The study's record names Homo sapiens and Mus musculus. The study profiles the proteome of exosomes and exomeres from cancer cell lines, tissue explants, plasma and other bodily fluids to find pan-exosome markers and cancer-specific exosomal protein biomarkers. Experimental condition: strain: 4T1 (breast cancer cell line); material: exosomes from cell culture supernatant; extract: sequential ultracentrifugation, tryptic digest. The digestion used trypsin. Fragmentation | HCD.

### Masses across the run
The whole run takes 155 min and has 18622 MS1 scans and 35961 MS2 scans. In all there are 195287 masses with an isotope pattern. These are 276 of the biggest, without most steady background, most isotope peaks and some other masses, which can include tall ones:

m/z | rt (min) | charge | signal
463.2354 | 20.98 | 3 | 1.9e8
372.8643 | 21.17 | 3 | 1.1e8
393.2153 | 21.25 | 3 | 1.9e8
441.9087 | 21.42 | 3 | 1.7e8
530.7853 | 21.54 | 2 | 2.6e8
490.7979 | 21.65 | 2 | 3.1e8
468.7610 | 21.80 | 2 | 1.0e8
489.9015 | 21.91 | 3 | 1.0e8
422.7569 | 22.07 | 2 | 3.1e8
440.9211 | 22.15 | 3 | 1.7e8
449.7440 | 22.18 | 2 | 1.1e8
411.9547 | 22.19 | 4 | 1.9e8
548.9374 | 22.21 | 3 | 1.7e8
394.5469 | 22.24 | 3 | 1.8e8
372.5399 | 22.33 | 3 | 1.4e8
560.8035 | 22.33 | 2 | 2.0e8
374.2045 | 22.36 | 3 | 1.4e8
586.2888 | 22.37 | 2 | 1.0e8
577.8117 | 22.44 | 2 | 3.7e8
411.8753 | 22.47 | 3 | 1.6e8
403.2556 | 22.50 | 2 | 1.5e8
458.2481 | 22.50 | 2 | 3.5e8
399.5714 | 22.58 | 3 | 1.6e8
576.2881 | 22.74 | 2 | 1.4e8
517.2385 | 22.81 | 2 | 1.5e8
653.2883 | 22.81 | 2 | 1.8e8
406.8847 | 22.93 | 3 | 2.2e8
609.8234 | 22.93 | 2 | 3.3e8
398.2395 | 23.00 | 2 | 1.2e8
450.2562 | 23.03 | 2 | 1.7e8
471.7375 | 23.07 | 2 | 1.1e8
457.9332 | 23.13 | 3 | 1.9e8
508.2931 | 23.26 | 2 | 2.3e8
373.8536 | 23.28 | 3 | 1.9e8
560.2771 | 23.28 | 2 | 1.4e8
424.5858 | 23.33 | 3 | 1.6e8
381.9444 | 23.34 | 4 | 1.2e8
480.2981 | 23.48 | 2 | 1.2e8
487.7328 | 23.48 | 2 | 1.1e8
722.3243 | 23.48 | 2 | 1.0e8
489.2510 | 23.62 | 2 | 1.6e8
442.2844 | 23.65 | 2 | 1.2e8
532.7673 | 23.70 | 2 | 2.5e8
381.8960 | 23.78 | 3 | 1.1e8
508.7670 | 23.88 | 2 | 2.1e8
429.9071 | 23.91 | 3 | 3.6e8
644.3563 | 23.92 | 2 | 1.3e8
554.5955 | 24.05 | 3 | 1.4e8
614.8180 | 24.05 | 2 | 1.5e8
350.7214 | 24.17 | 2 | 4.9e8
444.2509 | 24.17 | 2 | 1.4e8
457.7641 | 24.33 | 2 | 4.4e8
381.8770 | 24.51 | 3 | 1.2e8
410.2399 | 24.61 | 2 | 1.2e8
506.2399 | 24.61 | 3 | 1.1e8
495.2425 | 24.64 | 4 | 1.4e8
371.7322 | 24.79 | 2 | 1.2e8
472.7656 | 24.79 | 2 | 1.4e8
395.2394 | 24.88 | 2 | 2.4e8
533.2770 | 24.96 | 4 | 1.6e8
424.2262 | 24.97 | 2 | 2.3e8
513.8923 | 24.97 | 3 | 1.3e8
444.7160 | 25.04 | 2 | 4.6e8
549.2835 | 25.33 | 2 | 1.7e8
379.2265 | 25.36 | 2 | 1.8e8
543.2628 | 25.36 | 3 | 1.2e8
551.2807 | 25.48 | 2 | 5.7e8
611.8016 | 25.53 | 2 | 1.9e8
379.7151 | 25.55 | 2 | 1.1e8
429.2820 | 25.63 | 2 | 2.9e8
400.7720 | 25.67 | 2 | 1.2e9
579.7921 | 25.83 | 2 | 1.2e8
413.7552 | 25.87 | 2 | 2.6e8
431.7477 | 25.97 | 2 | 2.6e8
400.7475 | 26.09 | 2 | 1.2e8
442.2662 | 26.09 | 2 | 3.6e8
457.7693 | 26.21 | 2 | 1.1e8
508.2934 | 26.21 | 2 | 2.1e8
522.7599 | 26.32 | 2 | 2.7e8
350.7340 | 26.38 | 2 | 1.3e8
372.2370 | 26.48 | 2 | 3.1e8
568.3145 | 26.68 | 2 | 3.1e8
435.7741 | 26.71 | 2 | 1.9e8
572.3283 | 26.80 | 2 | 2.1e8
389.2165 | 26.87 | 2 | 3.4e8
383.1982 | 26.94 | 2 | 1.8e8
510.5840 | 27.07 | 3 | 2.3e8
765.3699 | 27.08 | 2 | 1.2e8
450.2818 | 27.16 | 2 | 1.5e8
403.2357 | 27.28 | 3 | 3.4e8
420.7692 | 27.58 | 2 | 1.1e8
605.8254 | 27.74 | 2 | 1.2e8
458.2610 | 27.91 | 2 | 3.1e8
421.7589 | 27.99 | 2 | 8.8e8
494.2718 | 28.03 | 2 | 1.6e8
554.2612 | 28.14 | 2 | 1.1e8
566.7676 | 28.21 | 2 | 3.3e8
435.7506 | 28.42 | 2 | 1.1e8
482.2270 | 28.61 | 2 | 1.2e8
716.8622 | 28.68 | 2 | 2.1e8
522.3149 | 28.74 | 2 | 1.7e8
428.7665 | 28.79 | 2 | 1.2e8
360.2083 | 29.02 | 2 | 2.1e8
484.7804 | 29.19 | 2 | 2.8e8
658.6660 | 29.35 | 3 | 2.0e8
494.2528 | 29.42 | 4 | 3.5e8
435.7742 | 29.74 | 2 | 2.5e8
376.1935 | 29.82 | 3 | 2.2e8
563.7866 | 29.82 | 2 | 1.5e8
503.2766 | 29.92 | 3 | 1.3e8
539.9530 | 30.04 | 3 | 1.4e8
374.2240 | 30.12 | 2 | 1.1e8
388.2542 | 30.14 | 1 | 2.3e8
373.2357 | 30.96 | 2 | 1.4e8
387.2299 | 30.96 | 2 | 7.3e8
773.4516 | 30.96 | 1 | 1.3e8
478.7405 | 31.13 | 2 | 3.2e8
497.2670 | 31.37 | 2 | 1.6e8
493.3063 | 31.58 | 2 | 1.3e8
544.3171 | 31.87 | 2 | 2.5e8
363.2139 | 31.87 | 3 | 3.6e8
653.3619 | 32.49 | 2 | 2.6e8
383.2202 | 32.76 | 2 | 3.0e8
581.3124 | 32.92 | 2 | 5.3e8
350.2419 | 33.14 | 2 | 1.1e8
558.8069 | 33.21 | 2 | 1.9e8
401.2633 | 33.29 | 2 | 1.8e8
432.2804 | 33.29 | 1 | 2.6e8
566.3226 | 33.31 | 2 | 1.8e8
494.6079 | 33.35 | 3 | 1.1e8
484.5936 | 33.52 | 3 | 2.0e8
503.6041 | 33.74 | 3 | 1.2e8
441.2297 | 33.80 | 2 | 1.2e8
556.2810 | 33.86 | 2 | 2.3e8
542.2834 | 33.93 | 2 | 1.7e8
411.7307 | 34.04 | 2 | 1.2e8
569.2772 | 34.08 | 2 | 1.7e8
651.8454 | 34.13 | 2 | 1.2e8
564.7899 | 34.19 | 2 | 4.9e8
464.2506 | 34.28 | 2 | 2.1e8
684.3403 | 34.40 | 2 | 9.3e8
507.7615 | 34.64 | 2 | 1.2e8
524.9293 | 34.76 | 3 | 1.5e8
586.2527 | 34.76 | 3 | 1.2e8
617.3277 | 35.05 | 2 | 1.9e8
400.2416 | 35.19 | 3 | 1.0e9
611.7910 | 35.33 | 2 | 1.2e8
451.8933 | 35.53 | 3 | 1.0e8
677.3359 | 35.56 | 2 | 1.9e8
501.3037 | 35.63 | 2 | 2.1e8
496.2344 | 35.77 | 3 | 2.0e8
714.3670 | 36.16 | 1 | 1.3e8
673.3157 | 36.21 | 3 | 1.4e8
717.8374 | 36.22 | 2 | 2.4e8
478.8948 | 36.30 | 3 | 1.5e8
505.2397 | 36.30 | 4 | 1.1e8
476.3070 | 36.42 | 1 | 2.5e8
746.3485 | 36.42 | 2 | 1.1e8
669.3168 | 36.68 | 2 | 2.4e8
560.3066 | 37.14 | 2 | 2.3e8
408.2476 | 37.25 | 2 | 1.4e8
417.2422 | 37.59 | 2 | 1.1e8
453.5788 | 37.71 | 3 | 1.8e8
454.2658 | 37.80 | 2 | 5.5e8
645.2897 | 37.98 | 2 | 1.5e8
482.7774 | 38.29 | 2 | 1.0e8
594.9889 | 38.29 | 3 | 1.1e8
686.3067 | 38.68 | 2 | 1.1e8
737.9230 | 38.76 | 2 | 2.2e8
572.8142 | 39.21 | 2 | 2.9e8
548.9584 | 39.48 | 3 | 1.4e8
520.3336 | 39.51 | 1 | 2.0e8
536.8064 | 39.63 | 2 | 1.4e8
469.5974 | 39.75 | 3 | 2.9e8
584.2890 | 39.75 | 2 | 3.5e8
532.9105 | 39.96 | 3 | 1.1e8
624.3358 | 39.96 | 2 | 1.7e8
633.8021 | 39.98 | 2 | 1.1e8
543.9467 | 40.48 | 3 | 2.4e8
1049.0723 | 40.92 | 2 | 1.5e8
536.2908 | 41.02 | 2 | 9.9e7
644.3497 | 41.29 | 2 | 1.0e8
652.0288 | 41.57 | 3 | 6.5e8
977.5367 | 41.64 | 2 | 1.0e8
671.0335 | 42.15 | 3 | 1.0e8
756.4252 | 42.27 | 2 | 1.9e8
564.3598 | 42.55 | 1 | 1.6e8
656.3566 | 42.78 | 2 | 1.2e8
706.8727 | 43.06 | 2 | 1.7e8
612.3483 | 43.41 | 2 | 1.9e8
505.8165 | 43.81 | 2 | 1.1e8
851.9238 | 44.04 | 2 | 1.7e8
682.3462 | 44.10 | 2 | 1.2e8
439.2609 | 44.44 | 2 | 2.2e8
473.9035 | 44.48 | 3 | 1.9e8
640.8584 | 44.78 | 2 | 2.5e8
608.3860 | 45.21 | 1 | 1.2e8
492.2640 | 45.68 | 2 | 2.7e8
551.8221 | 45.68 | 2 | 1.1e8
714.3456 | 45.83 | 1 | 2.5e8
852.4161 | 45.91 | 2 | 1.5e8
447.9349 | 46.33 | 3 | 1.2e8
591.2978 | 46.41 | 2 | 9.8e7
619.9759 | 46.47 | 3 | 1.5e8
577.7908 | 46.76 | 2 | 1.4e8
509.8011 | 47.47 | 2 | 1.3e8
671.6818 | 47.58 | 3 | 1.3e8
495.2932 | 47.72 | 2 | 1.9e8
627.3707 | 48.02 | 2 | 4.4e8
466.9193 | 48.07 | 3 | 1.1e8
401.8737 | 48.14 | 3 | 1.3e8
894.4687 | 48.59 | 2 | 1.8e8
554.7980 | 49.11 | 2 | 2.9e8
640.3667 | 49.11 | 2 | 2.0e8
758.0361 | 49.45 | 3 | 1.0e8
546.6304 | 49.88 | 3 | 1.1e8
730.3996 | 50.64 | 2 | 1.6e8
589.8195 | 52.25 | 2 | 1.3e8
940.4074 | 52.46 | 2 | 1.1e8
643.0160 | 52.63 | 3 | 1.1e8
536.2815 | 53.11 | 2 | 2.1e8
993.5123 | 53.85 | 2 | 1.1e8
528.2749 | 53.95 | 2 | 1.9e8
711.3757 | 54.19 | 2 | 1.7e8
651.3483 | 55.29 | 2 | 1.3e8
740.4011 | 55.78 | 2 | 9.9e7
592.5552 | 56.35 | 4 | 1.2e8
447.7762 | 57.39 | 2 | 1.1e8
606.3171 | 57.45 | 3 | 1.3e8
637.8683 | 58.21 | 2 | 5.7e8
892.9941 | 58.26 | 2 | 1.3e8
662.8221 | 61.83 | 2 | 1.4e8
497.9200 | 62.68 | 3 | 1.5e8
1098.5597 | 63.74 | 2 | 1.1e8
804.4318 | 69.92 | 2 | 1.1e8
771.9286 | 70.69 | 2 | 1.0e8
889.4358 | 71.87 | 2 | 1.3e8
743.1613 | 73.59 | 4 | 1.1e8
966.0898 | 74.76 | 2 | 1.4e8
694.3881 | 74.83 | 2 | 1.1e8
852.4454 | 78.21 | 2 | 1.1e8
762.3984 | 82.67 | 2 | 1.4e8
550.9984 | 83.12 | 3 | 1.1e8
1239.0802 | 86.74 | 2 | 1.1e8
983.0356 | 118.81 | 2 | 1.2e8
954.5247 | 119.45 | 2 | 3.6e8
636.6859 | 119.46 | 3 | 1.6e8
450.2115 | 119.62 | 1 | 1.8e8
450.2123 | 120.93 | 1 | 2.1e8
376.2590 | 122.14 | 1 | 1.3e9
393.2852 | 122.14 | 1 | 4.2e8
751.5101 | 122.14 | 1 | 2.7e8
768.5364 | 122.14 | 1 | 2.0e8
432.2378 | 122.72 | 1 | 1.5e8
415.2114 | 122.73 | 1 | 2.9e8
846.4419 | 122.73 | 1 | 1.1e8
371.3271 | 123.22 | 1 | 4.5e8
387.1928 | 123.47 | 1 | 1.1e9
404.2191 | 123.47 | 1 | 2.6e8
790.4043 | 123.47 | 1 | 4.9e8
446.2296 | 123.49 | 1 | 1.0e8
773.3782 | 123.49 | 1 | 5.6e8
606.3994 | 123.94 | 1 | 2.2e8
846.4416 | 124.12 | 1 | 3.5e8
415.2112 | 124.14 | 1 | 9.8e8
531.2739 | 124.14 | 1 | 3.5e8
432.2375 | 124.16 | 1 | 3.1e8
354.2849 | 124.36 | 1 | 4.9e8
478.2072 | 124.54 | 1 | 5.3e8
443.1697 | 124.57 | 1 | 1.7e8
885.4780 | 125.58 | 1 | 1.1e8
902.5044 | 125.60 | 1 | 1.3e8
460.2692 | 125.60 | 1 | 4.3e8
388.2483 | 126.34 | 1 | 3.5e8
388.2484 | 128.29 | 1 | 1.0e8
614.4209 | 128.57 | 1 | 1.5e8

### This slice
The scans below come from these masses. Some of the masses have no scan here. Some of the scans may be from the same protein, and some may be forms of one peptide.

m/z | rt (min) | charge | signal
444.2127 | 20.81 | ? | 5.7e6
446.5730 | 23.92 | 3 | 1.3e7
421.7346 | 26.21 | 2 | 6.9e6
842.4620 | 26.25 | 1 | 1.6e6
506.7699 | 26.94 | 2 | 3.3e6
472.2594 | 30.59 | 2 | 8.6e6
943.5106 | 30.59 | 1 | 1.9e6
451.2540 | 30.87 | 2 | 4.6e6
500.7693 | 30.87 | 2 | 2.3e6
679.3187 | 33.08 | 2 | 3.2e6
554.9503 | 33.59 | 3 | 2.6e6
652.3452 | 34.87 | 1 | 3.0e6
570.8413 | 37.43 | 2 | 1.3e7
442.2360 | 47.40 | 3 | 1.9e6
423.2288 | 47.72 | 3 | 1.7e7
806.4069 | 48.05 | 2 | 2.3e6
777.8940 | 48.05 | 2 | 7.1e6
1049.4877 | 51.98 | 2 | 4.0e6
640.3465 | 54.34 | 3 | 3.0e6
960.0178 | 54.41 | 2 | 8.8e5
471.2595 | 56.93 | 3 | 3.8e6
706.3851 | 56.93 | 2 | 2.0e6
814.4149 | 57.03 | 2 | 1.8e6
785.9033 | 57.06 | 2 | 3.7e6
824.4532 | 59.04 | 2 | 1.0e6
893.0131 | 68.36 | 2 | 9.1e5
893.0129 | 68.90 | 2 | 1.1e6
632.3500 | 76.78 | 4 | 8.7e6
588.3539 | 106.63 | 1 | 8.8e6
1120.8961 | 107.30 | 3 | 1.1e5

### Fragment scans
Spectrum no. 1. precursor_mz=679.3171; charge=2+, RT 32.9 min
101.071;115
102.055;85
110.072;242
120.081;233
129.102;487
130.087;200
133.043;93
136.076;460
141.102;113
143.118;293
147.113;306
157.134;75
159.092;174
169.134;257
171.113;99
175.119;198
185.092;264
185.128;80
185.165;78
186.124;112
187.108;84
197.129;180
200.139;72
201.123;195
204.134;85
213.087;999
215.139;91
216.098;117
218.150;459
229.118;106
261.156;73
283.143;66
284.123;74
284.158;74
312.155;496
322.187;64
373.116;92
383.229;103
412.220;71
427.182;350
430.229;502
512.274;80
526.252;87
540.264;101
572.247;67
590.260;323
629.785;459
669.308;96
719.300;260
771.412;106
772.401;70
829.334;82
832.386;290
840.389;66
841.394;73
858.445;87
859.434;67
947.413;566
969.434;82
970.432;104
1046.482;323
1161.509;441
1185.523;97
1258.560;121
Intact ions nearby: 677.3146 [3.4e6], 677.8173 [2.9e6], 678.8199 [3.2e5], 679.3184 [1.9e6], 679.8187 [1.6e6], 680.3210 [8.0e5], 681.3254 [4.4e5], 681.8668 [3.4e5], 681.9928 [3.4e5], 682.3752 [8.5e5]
Peak identities:
147.113  y1 +K
218.150  y2 +A
430.229  y4 +PD
590.260  y5 +C(cam)
719.300  y6 +E
832.386  y7 +L
947.413  y8 +D
1046.482  y9 +V
1161.509  y10 +D
1258.560  y11 +P
629.785  y11^2
197.129  b2 +VP
312.155  b3 +D
526.252  b5 +VD
129.102  y1-18
130.087  y1-17
200.139  y2-18
201.123  y2-17
412.220  y4-18
572.247  y5-18
169.134  a2
284.158  a3
185.092  int PD-28
213.087  int PD
229.118  int DL
284.123  int PDA
373.116  int C(cam)PD
427.182  int PDVD
540.264  int PDVDL
669.308  int PDVDLE
102.055  imm. E
133.043  imm. C(cam)
Interpretation: VPDVDLEC(cam)PDAK (prob. 0.99)

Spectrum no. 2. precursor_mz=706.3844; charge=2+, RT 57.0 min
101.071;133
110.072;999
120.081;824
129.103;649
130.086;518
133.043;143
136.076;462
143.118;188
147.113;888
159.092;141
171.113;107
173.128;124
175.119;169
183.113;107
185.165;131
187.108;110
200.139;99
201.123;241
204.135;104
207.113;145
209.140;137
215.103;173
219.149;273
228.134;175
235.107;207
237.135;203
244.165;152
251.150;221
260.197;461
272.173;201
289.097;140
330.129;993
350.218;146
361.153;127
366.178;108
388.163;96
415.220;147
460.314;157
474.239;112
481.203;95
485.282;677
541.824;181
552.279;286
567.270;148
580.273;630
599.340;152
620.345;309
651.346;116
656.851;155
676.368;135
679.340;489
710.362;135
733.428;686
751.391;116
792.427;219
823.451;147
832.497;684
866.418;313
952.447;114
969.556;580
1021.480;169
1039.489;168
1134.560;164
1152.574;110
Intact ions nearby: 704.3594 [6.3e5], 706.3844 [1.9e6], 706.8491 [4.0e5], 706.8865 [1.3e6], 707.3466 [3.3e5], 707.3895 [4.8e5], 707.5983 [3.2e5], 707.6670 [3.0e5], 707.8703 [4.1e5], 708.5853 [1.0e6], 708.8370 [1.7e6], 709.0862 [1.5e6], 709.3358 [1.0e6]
Peak identities:
147.113  y1 +K
260.197  y2 +L
460.314  y4 +SL
620.345  y5 +C(cam)
733.428  y6 +I
832.497  y7 +V
969.556  y8 +H
485.282  y8^2
541.824  y9^2 +I
599.340  y10^2 +D
656.851  y11^2 +D
215.103  b2 +VD
330.129  b3 +D
580.273  b5 +IH
679.340  b6 +V
792.427  b7 +I
1039.489  b9 +C(cam)S
1152.574  b10 +L
129.103  y1-18
130.086  y1-17
1021.480  b9-18
1134.560  b10-18
187.108  a2
552.279  a5
651.346  a6
173.128  int SL-28
183.113  int SL-18
201.123  int SL
209.140  int HV-28
237.135  int HV
251.150  int IH
350.218  int IHV
361.153  int IC(cam)S
366.178  int DIH
474.239  int IC(cam)SL
481.203  int DDIH
110.072  imm. H
133.043  imm. C(cam)
Interpretation: VDDIHVIC(cam)SLLK (prob. 0.99)

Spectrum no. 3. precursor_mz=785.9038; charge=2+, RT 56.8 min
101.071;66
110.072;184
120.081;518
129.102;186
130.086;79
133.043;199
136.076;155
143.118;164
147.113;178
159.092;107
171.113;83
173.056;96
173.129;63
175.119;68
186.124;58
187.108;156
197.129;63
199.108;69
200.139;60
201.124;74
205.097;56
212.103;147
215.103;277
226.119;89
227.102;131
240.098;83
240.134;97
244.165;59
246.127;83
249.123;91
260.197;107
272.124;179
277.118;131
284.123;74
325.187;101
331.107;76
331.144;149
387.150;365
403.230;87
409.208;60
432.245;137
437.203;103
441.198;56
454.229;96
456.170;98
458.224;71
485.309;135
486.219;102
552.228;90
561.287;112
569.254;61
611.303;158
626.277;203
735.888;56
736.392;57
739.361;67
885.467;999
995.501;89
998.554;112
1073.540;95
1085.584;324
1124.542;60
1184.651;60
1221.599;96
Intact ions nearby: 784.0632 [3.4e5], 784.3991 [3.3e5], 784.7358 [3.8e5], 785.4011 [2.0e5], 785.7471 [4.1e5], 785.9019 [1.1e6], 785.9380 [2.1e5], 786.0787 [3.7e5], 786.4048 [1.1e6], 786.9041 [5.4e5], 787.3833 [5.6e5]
Peak identities:
147.113  y1 +K
260.197  y2 +L
432.245  y4 +GD
561.287  y5 +E
885.467  y8 +PNI
998.554  y9 +I
1085.584  y10 +S
1184.651  y11 +V
173.056  b2 +GD
272.124  b3 +V
387.150  b4 +D
486.219  b5 +V
129.102  y1-18
130.086  y1-17
458.224  a5
325.187  int IPN
454.229  int PNIE
626.277  int PNIEGD
Interpretation: GDVDVSIPNIEGDLK (prob. 0.99)

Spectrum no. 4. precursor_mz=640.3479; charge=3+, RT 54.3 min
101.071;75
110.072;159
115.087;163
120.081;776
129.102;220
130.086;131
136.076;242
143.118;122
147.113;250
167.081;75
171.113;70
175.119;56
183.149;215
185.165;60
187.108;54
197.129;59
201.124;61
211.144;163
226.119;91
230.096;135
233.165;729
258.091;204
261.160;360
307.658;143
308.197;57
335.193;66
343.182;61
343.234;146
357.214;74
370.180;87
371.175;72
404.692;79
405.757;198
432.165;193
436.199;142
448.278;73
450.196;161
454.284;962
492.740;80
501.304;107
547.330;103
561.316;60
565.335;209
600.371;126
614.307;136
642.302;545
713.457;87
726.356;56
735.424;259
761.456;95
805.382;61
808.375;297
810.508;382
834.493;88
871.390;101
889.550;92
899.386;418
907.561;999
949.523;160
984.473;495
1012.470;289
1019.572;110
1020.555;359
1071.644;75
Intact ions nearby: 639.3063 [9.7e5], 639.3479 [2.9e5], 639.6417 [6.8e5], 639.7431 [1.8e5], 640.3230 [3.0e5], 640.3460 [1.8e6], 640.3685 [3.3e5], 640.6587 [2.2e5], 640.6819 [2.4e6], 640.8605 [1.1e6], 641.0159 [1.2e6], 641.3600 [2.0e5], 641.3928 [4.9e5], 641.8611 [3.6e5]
Peak identities:
147.113  y1 +K
343.234  y3 +PV
501.304  y5 +GT
600.371  y6 +V
713.457  y7 +L
810.508  y8 +P
405.757  y8^2
907.561  y9 +P
454.284  y9^2
432.165  b3 +DRC(cam)
642.302  b5 +PL
370.180  b6^2 +P
899.386  b7 +C(cam)
450.196  b7^2
1012.470  b8 +I
129.102  y1-18
130.086  y1-17
889.550  y9-18
735.424  y14-18^2
614.307  a5
871.390  a7
984.473  a8
183.149  int PL-28
197.129  int PV
211.144  int PL
230.096  int C(cam)P-28
258.091  int C(cam)P
308.197  int PLP
371.175  int C(cam)PL
565.335  int PPLVGT
Interpretation: DRC(cam)PLPC(cam)IPPLVGTPVK (prob. 0.99)

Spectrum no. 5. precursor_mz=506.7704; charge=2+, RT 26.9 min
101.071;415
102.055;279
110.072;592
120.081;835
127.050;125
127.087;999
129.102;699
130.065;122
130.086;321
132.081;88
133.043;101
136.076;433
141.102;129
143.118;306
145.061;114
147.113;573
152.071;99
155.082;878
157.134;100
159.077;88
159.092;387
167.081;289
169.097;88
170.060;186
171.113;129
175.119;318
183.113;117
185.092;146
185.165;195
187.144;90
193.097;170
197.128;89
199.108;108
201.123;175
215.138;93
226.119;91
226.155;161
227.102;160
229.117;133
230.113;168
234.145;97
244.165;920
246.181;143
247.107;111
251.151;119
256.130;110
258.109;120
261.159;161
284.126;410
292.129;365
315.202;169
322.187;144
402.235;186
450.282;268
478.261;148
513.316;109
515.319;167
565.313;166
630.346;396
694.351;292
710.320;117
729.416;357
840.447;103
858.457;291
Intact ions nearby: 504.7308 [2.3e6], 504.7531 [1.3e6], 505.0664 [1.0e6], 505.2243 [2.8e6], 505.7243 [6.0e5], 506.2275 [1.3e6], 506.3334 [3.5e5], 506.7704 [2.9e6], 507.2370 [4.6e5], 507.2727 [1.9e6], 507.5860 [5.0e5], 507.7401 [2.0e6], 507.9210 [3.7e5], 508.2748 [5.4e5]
Peak identities:
147.113  y1 +K
244.165  y2 +P
315.202  y3 +A
402.235  y4 +S
515.319  y5 +I
630.346  y6 +D
729.416  y7 +V
858.457  y8 +E
478.261  y9^2 +P
155.082  b2 +GP
284.126  b3 +E
129.102  y1-18
130.086  y1-17
226.155  y2-18
840.447  y8-18
127.087  a2
256.130  a3
102.055  imm. E
Interpretation: GPEVDISAPK (prob. 0.99)

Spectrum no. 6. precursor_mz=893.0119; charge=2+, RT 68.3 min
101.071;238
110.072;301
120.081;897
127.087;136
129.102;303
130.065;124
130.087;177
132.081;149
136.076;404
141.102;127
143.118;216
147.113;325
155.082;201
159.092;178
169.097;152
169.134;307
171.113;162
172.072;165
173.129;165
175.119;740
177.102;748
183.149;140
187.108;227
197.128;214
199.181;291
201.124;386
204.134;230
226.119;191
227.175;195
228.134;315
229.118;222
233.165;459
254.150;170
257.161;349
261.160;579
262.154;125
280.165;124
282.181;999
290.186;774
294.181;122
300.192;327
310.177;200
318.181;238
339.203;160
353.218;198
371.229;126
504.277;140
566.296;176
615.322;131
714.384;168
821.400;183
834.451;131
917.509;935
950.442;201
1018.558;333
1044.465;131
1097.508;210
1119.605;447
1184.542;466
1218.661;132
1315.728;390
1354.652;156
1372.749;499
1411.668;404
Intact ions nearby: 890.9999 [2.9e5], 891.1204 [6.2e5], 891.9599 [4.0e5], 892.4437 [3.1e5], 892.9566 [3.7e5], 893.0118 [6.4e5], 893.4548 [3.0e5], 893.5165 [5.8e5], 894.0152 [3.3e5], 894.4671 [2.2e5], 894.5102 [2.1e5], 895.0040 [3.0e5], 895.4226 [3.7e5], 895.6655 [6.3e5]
Peak identities:
147.113  y1 +K
917.509  y7
1018.558  y8 +T
1119.605  y9 +T
1315.728  y11 +PV
1372.749  y12 +G
187.108  b2 +VS
300.192  b3 +L
129.102  y1-18
130.087  y1-17
169.097  b2-18
282.181  b3-18
254.150  int GPV
371.229  int SLLG
101.071  imm. Q
120.081  imm. F
Interpretation: VSLLGPVTTPE(cam)FQLVK (prob. 0.65)

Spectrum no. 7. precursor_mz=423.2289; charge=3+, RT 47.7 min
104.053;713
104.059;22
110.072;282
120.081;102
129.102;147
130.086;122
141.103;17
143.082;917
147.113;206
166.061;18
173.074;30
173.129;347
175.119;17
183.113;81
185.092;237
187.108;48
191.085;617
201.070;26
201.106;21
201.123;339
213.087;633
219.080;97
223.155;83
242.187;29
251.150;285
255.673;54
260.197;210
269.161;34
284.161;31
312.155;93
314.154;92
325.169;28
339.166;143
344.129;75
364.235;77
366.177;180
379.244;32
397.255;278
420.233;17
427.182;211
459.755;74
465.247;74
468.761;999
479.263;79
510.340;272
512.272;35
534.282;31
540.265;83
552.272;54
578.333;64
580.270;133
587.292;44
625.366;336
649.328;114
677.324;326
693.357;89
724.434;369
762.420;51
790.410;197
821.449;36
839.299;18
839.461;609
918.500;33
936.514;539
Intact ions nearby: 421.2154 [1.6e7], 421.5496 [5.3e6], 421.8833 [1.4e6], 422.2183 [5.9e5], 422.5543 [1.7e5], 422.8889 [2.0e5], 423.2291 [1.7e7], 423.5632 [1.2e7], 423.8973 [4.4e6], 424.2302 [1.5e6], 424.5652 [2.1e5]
Peak identities:
147.113  y1 +K
260.197  y2 +L
397.255  y3 +H
510.340  y4 +L
255.673  y4^2
625.366  y5 +D
724.434  y6 +V
839.461  y7 +D
420.233  y7^2
936.514  y8 +P
468.761  y8^2
534.282  y9^2 +M
201.123  b2 +IS
129.102  y1-18
130.086  y1-17
242.187  y2-18
379.244  y3-18
821.449  y7-18
918.500  y8-18
459.755  y8-18^2
183.113  b2-18
314.154  b3-18
173.129  a2
185.092  int PD-28
191.085  int SM-28
201.070  int SM-18
213.087  int PD
219.080  int SM
223.155  int LH-28
251.150  int LH
312.155  int PDV
344.129  int MPD
364.235  int LHL
366.177  int DLH
427.182  int PDVD
465.247  int VDLH
479.263  int DLHL
540.265  int PDVDL
677.324  int PDVDLH
104.053  imm. M
110.072  imm. H
Interpretation: ISMPDVDLHLK (prob. 0.50); else ISMPDVDLHIK (prob. 0.50)

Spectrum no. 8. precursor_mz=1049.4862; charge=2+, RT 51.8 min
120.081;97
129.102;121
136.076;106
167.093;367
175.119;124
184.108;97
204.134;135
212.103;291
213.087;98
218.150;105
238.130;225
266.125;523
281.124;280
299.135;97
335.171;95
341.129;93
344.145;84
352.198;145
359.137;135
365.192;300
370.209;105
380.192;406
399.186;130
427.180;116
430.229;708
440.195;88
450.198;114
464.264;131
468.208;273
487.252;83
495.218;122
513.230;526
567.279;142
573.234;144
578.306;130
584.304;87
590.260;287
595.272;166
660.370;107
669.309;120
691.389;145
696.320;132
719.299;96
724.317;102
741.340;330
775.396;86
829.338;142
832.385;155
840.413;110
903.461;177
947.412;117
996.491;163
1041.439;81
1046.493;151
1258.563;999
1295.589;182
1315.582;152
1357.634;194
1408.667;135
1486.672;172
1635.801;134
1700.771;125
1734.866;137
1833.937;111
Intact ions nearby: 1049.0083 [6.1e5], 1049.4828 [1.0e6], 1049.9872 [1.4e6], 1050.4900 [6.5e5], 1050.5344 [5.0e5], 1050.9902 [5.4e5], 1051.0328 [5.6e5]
Relative to scan 1, this peptide measures about 740.34 Da heavier. Recurring here: scan 1's y2, y4, y5, y6, y7, y8 and y11.
Peak identities:
218.150  y2 +AK
430.229  y4 +PD
590.260  y5 +C(cam)
719.299  y6 +E
832.385  y7 +L
947.412  y8 +D
1258.563  y11 +PDV
1357.634  y12 +V
1486.672  y13 +E
1700.771  y15 +DV
212.103  b2 +(cam)-GP
299.135  b3 +S
513.230  b5 +VD
741.340  b7 +VE
840.413  b8 +V
129.102  y1-18
573.234  y5-17
281.124  b3-18
380.192  b4-18
495.218  b5-18
184.108  a2
213.087  int PD
344.145  int DVE
399.186  int PSVD
427.180  int PDVD
669.309  int PDVDLE
Interpretation: (cam)-GPSVDVEVPDVDLEC(cam)PDAK (prob. 0.50)

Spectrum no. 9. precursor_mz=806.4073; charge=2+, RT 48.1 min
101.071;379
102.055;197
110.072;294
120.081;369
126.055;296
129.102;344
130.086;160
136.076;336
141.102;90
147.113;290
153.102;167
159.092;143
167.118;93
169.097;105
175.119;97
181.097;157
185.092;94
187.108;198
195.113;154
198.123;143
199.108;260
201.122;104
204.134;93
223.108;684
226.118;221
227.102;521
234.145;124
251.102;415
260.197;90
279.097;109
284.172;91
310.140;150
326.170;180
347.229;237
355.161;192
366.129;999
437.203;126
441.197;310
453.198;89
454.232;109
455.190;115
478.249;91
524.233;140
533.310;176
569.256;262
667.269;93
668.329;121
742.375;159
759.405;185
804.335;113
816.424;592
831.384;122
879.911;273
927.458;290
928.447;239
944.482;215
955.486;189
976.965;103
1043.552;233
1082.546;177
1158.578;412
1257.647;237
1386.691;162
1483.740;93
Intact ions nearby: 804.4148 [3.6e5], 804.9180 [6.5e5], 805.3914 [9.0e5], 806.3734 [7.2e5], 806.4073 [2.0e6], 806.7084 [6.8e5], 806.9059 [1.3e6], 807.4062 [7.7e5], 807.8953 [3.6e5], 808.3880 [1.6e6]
Peak identities:
147.113  y1 +K
260.197  y2 +L
347.229  y3 +S
533.310  y4 +W
759.405  y6 +PE
816.424  y7 +G
944.482  y8 +Q
1043.552  y9 +V
1158.578  y10 +D
1257.647  y11 +V
1386.691  y12 +E
1483.740  y13 +P
742.375  y13^2
226.118  b2 +(cam)-AP
355.161  b3 +E
454.232  b4 +V
569.256  b5 +D
668.329  b6 +V
129.102  y1-18
130.086  y1-17
927.458  y8-17
101.071  a1
198.123  a2
326.170  int PEV
441.197  int PEVD
102.055  imm. E
159.092  imm. W
Interpretation: (cam)-APEVDVQGPEWSLK (prob. 0.85)

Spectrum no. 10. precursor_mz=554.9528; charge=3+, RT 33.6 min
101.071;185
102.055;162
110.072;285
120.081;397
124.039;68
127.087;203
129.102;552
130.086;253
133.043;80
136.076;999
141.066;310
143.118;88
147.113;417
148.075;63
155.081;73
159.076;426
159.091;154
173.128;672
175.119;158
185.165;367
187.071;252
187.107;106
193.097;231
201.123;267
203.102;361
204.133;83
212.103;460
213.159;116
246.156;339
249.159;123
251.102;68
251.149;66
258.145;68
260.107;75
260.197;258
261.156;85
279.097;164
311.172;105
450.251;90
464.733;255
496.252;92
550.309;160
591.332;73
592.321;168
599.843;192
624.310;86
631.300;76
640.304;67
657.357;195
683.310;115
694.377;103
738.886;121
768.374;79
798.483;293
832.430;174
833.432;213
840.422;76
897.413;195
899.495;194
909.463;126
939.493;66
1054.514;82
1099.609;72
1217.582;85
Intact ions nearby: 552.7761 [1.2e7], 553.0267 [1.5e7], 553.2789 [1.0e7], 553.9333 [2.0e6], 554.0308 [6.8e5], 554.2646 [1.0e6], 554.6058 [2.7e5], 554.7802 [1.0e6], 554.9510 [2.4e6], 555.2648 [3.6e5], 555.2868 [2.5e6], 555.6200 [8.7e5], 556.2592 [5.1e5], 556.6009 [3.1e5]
Peak identities:
147.113  y1 +K
260.197  y2 +I
899.495  y8
450.251  y8^2
1099.609  y10 +TV
550.309  y10^2
599.843  y11^2 +V
657.357  y12^2 +D
738.886  y13^2 +Y
187.071  b2 +GE
1217.582  b11
129.102  y1-18
130.086  y1-17
591.332  y11-17^2
159.076  a2
640.304  int PRAEGE
102.055  imm. E
136.076  imm. Y
Interpretation: GEYDVTVPRAEGEIK (prob. 0.99)

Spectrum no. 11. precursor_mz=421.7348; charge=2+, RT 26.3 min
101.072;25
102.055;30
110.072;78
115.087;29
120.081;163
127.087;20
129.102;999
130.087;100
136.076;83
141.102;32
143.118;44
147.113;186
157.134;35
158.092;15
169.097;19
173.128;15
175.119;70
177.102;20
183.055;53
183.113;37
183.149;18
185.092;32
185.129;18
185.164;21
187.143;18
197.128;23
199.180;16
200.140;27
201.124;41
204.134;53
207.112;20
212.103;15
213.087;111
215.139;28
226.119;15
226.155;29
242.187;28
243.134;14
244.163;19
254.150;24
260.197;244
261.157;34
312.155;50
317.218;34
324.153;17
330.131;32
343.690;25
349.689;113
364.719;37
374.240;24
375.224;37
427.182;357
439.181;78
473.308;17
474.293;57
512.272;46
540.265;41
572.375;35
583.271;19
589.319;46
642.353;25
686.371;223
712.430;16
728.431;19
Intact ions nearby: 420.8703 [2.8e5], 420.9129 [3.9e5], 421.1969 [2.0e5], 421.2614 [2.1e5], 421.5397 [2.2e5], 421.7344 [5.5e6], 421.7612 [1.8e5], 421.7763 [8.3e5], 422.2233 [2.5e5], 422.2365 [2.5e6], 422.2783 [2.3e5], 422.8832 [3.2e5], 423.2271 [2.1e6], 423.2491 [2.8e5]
Peak identities:
147.113  y1 +K
260.197  y2 +I
375.224  y3 +D
474.293  y4 +V
589.319  y5 +D
686.371  y6 +P
343.690  y6^2
254.150  b2 +(cam)-VP
583.271  b5 +DVD
130.087  y1-17
242.187  y2-18
129.102  a1
226.155  a2
185.092  int PD-28
213.087  int PD
312.155  int PDV
330.131  int DVD
427.182  int PDVD
540.265  int PDVDI
Interpretation: (cam)-VPDVDIK (prob. 0.90)

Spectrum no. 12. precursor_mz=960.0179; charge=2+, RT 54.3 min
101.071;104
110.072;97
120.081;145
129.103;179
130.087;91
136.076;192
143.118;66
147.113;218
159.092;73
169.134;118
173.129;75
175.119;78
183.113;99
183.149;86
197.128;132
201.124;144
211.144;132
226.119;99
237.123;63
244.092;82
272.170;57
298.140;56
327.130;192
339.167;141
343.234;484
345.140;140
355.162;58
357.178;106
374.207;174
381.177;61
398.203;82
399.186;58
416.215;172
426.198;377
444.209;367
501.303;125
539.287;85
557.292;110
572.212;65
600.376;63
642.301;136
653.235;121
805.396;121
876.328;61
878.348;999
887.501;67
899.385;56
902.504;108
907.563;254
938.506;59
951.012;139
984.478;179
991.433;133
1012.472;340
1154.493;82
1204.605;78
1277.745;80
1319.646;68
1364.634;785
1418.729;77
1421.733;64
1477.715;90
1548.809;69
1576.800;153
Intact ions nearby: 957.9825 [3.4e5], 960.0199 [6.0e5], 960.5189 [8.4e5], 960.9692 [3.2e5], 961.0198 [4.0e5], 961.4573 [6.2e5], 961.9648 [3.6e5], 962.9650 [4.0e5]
The same neutral mass as scan 4, at another charge and at about the same time. Recurring here: that scan's b5, b7, b8, y1, y3, y5, y6 and y9.
Peak identities:
147.113  y1 +K
343.234  y3 +PV
501.303  y5 +GT
600.376  y6 +V
907.563  y9 +PPL
902.504  y16^2
642.301  b5
899.385  b7 +PC(cam)
1012.472  b8 +I
1418.729  b12
1576.800  b14 +GT
129.103  y1-18
130.087  y1-17
984.478  a8
1548.809  a14
951.012  parent-18^2
Interpretation: DRC(cam)PLPC(cam)IPPLVGTPVK (prob. 0.99)
Probably mixed in: AGDTVIPLYIPQC(cam)GEC(cam)K (2+, m/z 960.96): b3 244.092, b4 345.140, b5 444.209, b6 557.292, y5 653.235, y7 878.348, y8 991.433, y9 1154.493, y11 1364.634, y12 1477.715

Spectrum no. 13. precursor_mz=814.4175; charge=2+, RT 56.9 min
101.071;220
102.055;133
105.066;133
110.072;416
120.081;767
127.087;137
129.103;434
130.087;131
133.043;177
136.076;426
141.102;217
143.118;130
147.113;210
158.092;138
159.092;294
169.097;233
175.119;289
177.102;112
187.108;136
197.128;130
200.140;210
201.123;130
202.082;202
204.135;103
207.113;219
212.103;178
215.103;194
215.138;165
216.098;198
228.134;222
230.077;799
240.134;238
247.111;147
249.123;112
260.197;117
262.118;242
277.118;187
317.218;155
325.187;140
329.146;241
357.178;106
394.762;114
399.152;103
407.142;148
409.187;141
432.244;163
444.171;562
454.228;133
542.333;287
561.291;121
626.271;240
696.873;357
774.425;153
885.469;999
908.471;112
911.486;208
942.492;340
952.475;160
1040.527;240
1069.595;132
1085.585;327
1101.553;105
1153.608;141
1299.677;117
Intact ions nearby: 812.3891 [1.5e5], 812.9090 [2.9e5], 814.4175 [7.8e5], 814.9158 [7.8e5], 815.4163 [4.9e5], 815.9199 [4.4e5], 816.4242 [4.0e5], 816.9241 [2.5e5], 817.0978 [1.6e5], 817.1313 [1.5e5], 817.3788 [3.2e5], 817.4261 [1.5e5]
Peak identities:
147.113  y1 +K
260.197  y2 +L
432.244  y4 +GD
561.291  y5 +E
885.469  y8 +PNI
1085.585  y10 +SI
1299.677  y12 +DV
230.077  b2 +(cam)-GD
329.146  b3 +V
444.171  b4 +D
129.103  y1-18
130.087  y1-17
202.082  a2
325.187  int IPN
357.178  int NIE
454.228  int PNIE
102.055  imm. E
Interpretation: (cam)-GDVDVSIPNIEGDLK (prob. 0.35)

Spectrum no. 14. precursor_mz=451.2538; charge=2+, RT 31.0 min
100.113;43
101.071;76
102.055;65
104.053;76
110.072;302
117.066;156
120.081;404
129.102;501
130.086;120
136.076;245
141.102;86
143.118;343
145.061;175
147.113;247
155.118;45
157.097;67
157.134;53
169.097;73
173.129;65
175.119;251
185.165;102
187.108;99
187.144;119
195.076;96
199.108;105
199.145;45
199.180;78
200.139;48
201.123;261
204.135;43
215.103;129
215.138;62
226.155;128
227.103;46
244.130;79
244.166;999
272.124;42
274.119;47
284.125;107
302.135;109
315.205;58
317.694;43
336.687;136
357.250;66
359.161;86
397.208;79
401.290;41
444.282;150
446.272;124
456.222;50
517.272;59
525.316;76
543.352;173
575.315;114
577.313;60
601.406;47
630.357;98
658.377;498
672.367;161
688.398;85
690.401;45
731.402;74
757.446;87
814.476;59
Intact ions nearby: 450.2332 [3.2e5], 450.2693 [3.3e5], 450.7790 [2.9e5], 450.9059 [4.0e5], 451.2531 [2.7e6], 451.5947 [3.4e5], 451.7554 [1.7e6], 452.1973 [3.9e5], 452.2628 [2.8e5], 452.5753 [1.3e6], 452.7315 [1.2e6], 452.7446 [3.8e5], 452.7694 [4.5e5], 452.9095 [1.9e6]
Peak identities:
147.113  y1 +K
244.166  y2 +P
357.250  y3 +L
444.282  y4 +S
543.352  y5 +V
658.377  y6 +D
757.446  y7 +V
145.061  b2 +SG
244.130  b3 +V
129.102  y1-18
130.086  y1-17
226.155  y2-18
117.066  a2
272.124  int GVD
284.125  int DVS-18
302.135  int DVS
Interpretation: SGVDVSLPK (prob. 0.99)

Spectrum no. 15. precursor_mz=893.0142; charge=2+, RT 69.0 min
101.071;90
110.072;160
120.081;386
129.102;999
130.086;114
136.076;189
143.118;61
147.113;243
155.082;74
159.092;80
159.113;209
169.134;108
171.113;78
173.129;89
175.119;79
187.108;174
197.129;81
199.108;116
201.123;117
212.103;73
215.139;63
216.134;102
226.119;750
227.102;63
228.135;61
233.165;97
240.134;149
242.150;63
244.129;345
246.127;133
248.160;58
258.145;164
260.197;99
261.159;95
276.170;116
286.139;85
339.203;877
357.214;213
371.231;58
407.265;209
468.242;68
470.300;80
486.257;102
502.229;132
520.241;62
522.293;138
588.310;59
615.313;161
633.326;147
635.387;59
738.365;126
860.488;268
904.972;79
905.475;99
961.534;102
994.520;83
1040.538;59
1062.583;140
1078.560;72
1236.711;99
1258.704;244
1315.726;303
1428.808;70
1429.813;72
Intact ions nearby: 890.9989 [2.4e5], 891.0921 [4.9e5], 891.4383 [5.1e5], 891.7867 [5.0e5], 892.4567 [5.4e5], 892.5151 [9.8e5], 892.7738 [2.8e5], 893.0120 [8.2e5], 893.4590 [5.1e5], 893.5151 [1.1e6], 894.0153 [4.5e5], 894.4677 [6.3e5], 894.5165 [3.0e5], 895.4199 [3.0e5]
Peak identities:
147.113  y1 +K
860.488  y7
961.534  y8 +T
1062.583  y9 +T
1258.704  y11 +PV
1315.726  y12 +G
1428.808  y13 +L
244.129  b2 +(cam)-VS
357.214  b3 +L
470.300  b4 +L
130.086  y1-17
226.119  b2-18
339.203  b3-18
129.102  a1
216.134  a2
143.118  int LG-28
155.082  int GP
169.134  int PV-28
171.113  int LG
173.129  int SL-28
197.129  int PV
199.108  int TP
201.123  int SL
227.102  int PE
242.150  int QL
371.231  int SLLG
502.229  int PEFQ
615.313  int PEFQL
101.071  imm. Q
120.081  imm. F
1429.813  y13 iso1
Interpretation: (cam)-VSLLGPVTTPEFQLVK (prob. 0.70)

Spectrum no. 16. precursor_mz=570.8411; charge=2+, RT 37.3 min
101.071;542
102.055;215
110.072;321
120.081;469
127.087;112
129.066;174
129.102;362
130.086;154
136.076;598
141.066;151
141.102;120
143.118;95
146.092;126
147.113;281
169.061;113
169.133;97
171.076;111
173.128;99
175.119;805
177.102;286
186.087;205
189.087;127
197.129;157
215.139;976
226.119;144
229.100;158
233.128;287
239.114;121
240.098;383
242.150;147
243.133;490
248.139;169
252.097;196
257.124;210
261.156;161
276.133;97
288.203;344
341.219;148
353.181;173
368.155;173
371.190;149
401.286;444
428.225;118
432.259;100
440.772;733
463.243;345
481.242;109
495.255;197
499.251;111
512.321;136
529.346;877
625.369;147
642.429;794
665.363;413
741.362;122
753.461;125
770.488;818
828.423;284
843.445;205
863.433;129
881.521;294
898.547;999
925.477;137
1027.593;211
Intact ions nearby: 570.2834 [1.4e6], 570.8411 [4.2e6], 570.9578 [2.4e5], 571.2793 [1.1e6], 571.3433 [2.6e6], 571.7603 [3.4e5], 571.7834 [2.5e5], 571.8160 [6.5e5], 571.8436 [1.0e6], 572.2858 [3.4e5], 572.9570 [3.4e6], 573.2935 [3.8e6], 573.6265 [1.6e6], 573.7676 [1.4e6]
Peak identities:
175.119  y1 +R
288.203  y2 +I
401.286  y3 +L
529.346  y4 +Q
642.429  y5 +I
770.488  y6 +Q
898.547  y7 +Q
1027.593  y8 +E
243.133  b2 +LE
371.190  b3 +Q
499.251  b4 +Q
512.321  y4-17
753.461  y6-17
881.521  y7-17
353.181  b3-18
481.242  b4-18
215.139  a2
242.150  int QI
257.124  int QQ
101.071  imm. Q
102.055  imm. E
Interpretation: LEQQIQLIR (prob. 0.99)

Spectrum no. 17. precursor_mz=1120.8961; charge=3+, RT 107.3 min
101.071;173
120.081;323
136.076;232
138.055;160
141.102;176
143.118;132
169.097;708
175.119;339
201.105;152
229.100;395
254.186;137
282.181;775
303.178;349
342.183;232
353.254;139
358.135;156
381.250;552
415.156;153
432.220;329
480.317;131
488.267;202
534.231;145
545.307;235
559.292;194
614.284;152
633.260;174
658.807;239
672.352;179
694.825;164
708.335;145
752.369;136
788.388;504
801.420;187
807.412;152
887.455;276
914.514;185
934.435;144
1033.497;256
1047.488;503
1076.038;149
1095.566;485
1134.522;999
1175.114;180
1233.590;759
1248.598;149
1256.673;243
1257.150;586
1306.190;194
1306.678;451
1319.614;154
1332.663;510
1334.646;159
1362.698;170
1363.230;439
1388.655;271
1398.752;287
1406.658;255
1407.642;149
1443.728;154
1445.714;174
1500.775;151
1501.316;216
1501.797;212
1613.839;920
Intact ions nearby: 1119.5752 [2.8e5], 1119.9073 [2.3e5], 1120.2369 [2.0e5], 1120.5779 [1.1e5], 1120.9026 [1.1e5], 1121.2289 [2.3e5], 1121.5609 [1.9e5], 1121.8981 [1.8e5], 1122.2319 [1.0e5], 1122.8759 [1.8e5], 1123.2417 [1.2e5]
Peak identities:
175.119  y1 +R
303.178  y2 +Q
432.220  y3 +E
545.307  y4 +I
788.388  y6 +NE
887.455  y7 +V
1047.488  y8 +C(cam)
1134.522  y9 +S
1233.590  y10 +V
1332.663  y11 +V
1613.839  y14 +PAI
807.412  y14^2
934.435  b9
1033.497  b10 +V
1248.598  b12 +SQ
1319.614  b13 +A
1406.658  b14 +S
1388.655  b14-18
143.118  a2
141.102  int PA-28
169.097  int PA
201.105  int PM-28
229.100  int PM
282.181  int IPA
342.183  int PMI
381.250  int PAIV
480.317  int PAIVV
101.071  imm. Q
120.081  imm. F
Interpretation: IGEGMLADFVSQASPMIPAIVVSC(cam)VNEIEQR (prob. 0.99)

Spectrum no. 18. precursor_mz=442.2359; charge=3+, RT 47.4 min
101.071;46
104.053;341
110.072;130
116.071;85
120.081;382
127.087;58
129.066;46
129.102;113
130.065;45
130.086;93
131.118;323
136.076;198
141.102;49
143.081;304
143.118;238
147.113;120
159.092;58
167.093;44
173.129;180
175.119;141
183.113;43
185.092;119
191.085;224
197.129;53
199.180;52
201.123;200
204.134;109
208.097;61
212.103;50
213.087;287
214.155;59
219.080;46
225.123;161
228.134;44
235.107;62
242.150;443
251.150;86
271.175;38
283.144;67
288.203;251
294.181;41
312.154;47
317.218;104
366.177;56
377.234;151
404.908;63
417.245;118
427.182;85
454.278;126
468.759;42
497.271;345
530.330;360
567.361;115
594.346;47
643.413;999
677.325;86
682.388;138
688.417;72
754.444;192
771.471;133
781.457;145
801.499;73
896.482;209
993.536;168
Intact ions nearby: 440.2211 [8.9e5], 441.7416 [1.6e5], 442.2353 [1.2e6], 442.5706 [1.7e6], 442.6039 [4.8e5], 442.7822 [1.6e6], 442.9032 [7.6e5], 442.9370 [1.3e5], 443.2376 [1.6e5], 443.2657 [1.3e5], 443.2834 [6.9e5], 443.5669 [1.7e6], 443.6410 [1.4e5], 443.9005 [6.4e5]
Peak identities:
147.113  y1 +K
454.278  y3 +H(cam)L
567.361  y4 +L
682.388  y5 +D
781.457  y6 +V
896.482  y7 +D
993.536  y8 +P
497.271  y8^2
201.123  b2 +IS
129.102  y1-18
130.086  y1-17
183.113  b2-18
173.129  a2
312.154  int PDV
427.182  int PDVD
104.053  imm. M
110.072  imm. H
Interpretation: ISMPDVDLH(cam)LK (prob. 0.30); else ISMPDVDLH(cam)IK (prob. 0.30)

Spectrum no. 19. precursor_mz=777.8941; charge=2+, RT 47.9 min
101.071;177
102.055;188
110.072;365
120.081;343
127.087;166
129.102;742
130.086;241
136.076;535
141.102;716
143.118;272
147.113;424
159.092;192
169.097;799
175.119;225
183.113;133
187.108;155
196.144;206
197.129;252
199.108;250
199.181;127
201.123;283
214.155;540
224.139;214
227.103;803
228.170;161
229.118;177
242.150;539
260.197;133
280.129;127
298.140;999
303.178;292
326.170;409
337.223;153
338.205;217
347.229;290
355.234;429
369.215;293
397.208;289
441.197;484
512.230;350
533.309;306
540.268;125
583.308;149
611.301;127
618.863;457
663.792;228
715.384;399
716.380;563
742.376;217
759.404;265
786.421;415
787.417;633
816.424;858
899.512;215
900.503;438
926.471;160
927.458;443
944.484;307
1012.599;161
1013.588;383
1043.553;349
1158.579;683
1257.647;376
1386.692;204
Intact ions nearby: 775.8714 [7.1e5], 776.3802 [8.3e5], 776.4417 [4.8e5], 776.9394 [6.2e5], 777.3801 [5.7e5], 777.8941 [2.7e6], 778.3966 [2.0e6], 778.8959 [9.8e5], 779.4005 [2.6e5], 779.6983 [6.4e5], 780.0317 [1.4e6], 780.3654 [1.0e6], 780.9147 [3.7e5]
Compared with scan 9, this peptide measures about 57.03 Da lighter. Shared peaks include that scan's y6, y7, y8, y9, y10, y11, y12 and y13^2. Moved by the same mass: scan 9's b2 to 169.097, b3 to 298.140, b4 to 397.208, b5 to 512.230, b6 to 611.301.
Peak identities:
147.113  y1 +K
260.197  y2 +L
347.229  y3 +S
533.309  y4 +W
759.404  y6 +PE
816.424  y7 +G
944.484  y8 +Q
1043.553  y9 +V
1158.579  y10 +D
1257.647  y11 +V
1386.692  y12 +E
742.376  y13^2 +P
169.097  b2 +AP
298.140  b3 +E
397.208  b4 +V
512.230  b5 +D
611.301  b6 +V
129.102  y1-18
130.086  y1-17
926.471  y8-18
927.458  y8-17
280.129  b3-18
141.102  a2
369.215  a4
583.308  a6
326.170  int PEV
441.197  int PEVD
540.268  int PEVDV
101.071  imm. Q
102.055  imm. E
159.092  imm. W
Interpretation: APEVDVQGPEWSLK (prob. 0.99)

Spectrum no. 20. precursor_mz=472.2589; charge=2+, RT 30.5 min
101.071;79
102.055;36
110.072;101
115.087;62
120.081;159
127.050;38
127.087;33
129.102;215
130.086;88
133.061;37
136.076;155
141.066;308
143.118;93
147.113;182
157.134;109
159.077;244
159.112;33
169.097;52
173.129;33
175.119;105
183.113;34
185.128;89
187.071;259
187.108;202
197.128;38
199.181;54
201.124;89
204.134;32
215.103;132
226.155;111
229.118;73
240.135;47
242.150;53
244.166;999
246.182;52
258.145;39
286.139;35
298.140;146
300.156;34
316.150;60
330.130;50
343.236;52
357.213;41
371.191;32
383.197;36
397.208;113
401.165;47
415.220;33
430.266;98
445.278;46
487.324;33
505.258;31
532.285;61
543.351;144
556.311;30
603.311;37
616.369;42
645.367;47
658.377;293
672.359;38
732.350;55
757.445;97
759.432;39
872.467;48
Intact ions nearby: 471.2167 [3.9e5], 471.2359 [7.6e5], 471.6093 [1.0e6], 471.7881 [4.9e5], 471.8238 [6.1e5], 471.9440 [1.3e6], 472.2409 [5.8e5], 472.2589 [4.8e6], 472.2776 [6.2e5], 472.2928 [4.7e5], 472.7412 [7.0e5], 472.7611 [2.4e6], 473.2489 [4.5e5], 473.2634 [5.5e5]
Peak identities:
147.113  y1 +K
244.166  y2 +P
343.236  y3 +V
430.266  y4 +S
543.351  y5 +I
658.377  y6 +D
757.445  y7 +V
872.467  y8 +D
187.071  b2 +AD
286.139  b3 +V
401.165  b4 +D
129.102  y1-18
130.086  y1-17
226.155  y2-18
159.077  a2
258.145  a3
159.112  int SV-28
169.097  int SV-18
173.129  int IS-28
183.113  int IS-18
187.108  int SV
197.128  int VP
201.124  int IS
215.103  int DV
229.118  int DI
298.140  int DIS-18
316.150  int DIS
330.130  int DVD
415.220  int VDIS
Interpretation: ADVDISVPK (prob. 0.99)
Probably mixed in: KVEAQLQELQVK (3+, m/z 471.61): y2 246.182, b3 357.213, y4 487.324, b5 556.311, y5 616.369

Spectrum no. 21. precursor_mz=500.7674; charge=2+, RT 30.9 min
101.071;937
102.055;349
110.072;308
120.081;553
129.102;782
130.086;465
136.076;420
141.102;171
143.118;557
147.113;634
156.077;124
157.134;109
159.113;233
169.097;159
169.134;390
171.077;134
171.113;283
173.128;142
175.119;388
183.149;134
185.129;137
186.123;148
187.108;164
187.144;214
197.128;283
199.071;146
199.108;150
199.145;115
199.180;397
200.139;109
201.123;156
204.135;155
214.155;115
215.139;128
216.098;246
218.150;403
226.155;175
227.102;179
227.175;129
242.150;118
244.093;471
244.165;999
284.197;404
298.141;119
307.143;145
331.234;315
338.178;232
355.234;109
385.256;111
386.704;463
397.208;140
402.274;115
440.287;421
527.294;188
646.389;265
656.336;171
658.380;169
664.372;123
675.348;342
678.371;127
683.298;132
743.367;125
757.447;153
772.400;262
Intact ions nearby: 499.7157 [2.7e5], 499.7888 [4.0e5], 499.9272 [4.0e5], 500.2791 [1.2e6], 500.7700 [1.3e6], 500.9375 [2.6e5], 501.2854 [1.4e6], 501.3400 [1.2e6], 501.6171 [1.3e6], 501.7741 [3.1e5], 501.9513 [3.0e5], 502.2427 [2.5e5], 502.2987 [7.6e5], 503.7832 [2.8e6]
Peak identities:
147.113  y1 +K
244.165  y2 +P
658.380  y6
757.447  y7 +V
244.093  b2 +(cam)-AD
129.102  y1-18
130.086  y1-17
226.155  y2-18
101.071  a1
216.098  a2
Interpretation: (cam)-ADVDISVPK (prob. 0.50); else AD(cam)VDISVPK (prob. 0.10)

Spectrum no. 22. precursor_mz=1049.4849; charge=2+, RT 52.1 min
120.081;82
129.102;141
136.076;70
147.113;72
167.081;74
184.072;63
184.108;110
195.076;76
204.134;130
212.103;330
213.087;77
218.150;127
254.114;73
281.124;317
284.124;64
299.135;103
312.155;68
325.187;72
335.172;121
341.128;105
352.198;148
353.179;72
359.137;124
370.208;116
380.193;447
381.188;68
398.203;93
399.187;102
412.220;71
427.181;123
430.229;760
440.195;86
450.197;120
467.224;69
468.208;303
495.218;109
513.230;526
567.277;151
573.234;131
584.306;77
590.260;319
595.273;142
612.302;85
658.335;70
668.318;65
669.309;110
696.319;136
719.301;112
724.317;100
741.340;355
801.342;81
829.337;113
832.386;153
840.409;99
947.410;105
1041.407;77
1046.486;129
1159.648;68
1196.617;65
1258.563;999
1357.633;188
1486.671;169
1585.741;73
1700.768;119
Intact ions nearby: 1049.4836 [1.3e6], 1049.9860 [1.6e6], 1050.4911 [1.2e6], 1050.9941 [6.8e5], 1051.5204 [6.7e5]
Against scan 1, the neutral mass is about 740.34 Da heavier. Shared peaks include that scan's y2, y4, y5, y6, y7, y8, y9 and y11.
Peak identities:
147.113  y1 +K
218.150  y2 +A
430.229  y4 +PD
590.260  y5 +C(cam)
719.301  y6 +E
832.386  y7 +L
947.410  y8 +D
1046.486  y9 +V
1258.563  y11 +PD
1357.633  y12 +V
1486.671  y13 +E
1585.741  y14 +V
1700.768  y15 +D
212.103  b2 +(cam)-GP
299.135  b3 +S
398.203  b4 +V
513.230  b5 +D
612.302  b6 +V
741.340  b7 +E
840.409  b8 +V
129.102  y1-18
412.220  y4-18
573.234  y5-17
281.124  b3-18
380.193  b4-18
495.218  b5-18
184.108  a2
370.208  a4
584.306  a6
213.087  int PD
284.124  int PDA
312.155  int VPD
399.187  int PSVD
427.181  int PDVD
669.309  int PDVDLE
Interpretation: (cam)-GPSVDVEVPDVDLEC(cam)PDAK (prob. 0.60)

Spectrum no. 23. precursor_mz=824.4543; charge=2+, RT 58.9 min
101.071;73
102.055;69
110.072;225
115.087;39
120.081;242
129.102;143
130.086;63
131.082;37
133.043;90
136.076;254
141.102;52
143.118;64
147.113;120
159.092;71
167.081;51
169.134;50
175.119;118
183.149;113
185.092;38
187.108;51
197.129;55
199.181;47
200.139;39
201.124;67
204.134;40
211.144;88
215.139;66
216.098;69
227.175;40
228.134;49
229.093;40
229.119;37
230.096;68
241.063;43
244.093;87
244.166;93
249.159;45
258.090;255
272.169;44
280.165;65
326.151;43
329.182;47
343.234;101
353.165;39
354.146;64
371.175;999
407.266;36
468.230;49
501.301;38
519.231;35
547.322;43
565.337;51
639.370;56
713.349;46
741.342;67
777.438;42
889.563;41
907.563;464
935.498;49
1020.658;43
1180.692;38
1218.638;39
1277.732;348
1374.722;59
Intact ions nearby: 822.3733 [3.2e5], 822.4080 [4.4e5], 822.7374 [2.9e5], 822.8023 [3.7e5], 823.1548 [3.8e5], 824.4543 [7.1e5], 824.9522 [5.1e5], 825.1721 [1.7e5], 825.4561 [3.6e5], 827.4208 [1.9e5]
Against scan 12, the neutral mass is about 271.13 Da lighter. Shared peaks include that scan's y1, y3, y5 and y9. Moved by the same mass: scan 12's b5 to 371.175 (b3 here), b8 to 741.342 (b6 here).
Peak identities:
147.113  y1 +K
343.234  y3 +PV
501.301  y5 +GT
907.563  y9
1020.658  y10 +I
1180.692  y11 +C(cam)
1277.732  y12 +P
639.370  y12^2
258.090  b2 +C(cam)P
371.175  b3 +L
468.230  b4 +P
741.342  b6 +C(cam)I
129.102  y1-18
130.086  y1-17
889.563  y9-18
353.165  b3-18
133.043  a1
230.096  a2
713.349  a6
169.134  int PV-28
183.149  int PL-28
197.129  int PV
211.144  int PL
407.266  int PPLV
565.337  int PPLVGT
Interpretation: C(cam)PLPC(cam)IPPLVGTPVK (prob. 0.99)

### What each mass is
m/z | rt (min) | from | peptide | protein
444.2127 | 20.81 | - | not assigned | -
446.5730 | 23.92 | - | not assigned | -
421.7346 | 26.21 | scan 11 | (cam)-VPDVDIK | Ahnak (or a close relative)
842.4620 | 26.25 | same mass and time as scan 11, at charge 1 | (cam)-VPDVDIK | Ahnak (or a close relative)
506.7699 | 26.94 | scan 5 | GPEVDISAPK | Ahnak
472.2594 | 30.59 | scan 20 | ADVDISVPK | Ahnak
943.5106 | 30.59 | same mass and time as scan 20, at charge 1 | ADVDISVPK | Ahnak
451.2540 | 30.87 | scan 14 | SGVDVSLPK | Ahnak
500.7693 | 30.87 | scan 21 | (cam)-ADVDISVPK (only a guess) | Ahnak, if the peptide is right
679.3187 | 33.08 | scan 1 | VPDVDLEC(cam)PDAK | Ahnak
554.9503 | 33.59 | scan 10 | GEYDVTVPRAEGEIK | Ahnak
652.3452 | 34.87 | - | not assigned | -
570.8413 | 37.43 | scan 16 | LEQQIQLIR | Racgap1
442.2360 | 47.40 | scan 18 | ISMPDVDLH(cam)LK (only a guess) | Ahnak, if the peptide is right
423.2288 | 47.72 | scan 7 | ISMPDVDLHLK (I or L uncertain) | Ahnak
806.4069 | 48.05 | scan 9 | (cam)-APEVDVQGPEWSLK | Ahnak
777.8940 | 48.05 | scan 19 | APEVDVQGPEWSLK | Ahnak
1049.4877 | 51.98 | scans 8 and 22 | (cam)-GPSVDVEVPDVDLEC(cam)PDAK (uncertain) | Ahnak, if the peptide is right
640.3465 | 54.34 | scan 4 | DRC(cam)PLPC(cam)IPPLVGTPVK | Racgap1
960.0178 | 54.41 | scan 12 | DRC(cam)PLPC(cam)IPPLVGTPVK | Racgap1
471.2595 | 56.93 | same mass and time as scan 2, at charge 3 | VDDIHVIC(cam)SLLK | Racgap1
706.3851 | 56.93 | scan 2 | VDDIHVIC(cam)SLLK | Racgap1
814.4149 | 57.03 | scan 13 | (cam)-GDVDVSIPNIEGDLK (only a guess) | Ahnak, if the peptide is right
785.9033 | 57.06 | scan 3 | GDVDVSIPNIEGDLK | Ahnak
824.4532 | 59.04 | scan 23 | C(cam)PLPC(cam)IPPLVGTPVK | Racgap1
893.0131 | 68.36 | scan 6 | VSLLGPVTTPE(cam)FQLVK (uncertain) | Racgap1, if the peptide is right
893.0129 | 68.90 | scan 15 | (cam)-VSLLGPVTTPEFQLVK (uncertain) | Racgap1, if the peptide is right
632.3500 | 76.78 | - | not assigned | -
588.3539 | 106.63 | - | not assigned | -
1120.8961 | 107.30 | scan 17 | IGEGMLADFVSQASPMIPAIVVSC(cam)VNEIEQR | Racgap1

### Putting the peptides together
- Scans 1, 3, 5, 7, 9, 10, 11, 14, 19 and 20: 9 peptides of AHNAK nucleoprotein (Ahnak, E9Q616). These scans cover residues 698-708, 833-847, 1024-1032, 1111-1124, 1225-1231, 1714-1722, 1938-1949, 2963-2977 and 3059-3068 of its 5656 residues. 1 of the peptides could also come from a close relative. Scans 8, 13, 18, 21 and 22 may belong here too.
- Scans 2, 4, 12, 16, 17 and 23: 5 peptides of Rac GTPase-activating protein 1 (Racgap1, Q9WVM1). These scans cover residues 97-105, 330-377 and 413-424 of its 628 residues. Scans 6 and 15 may belong here too.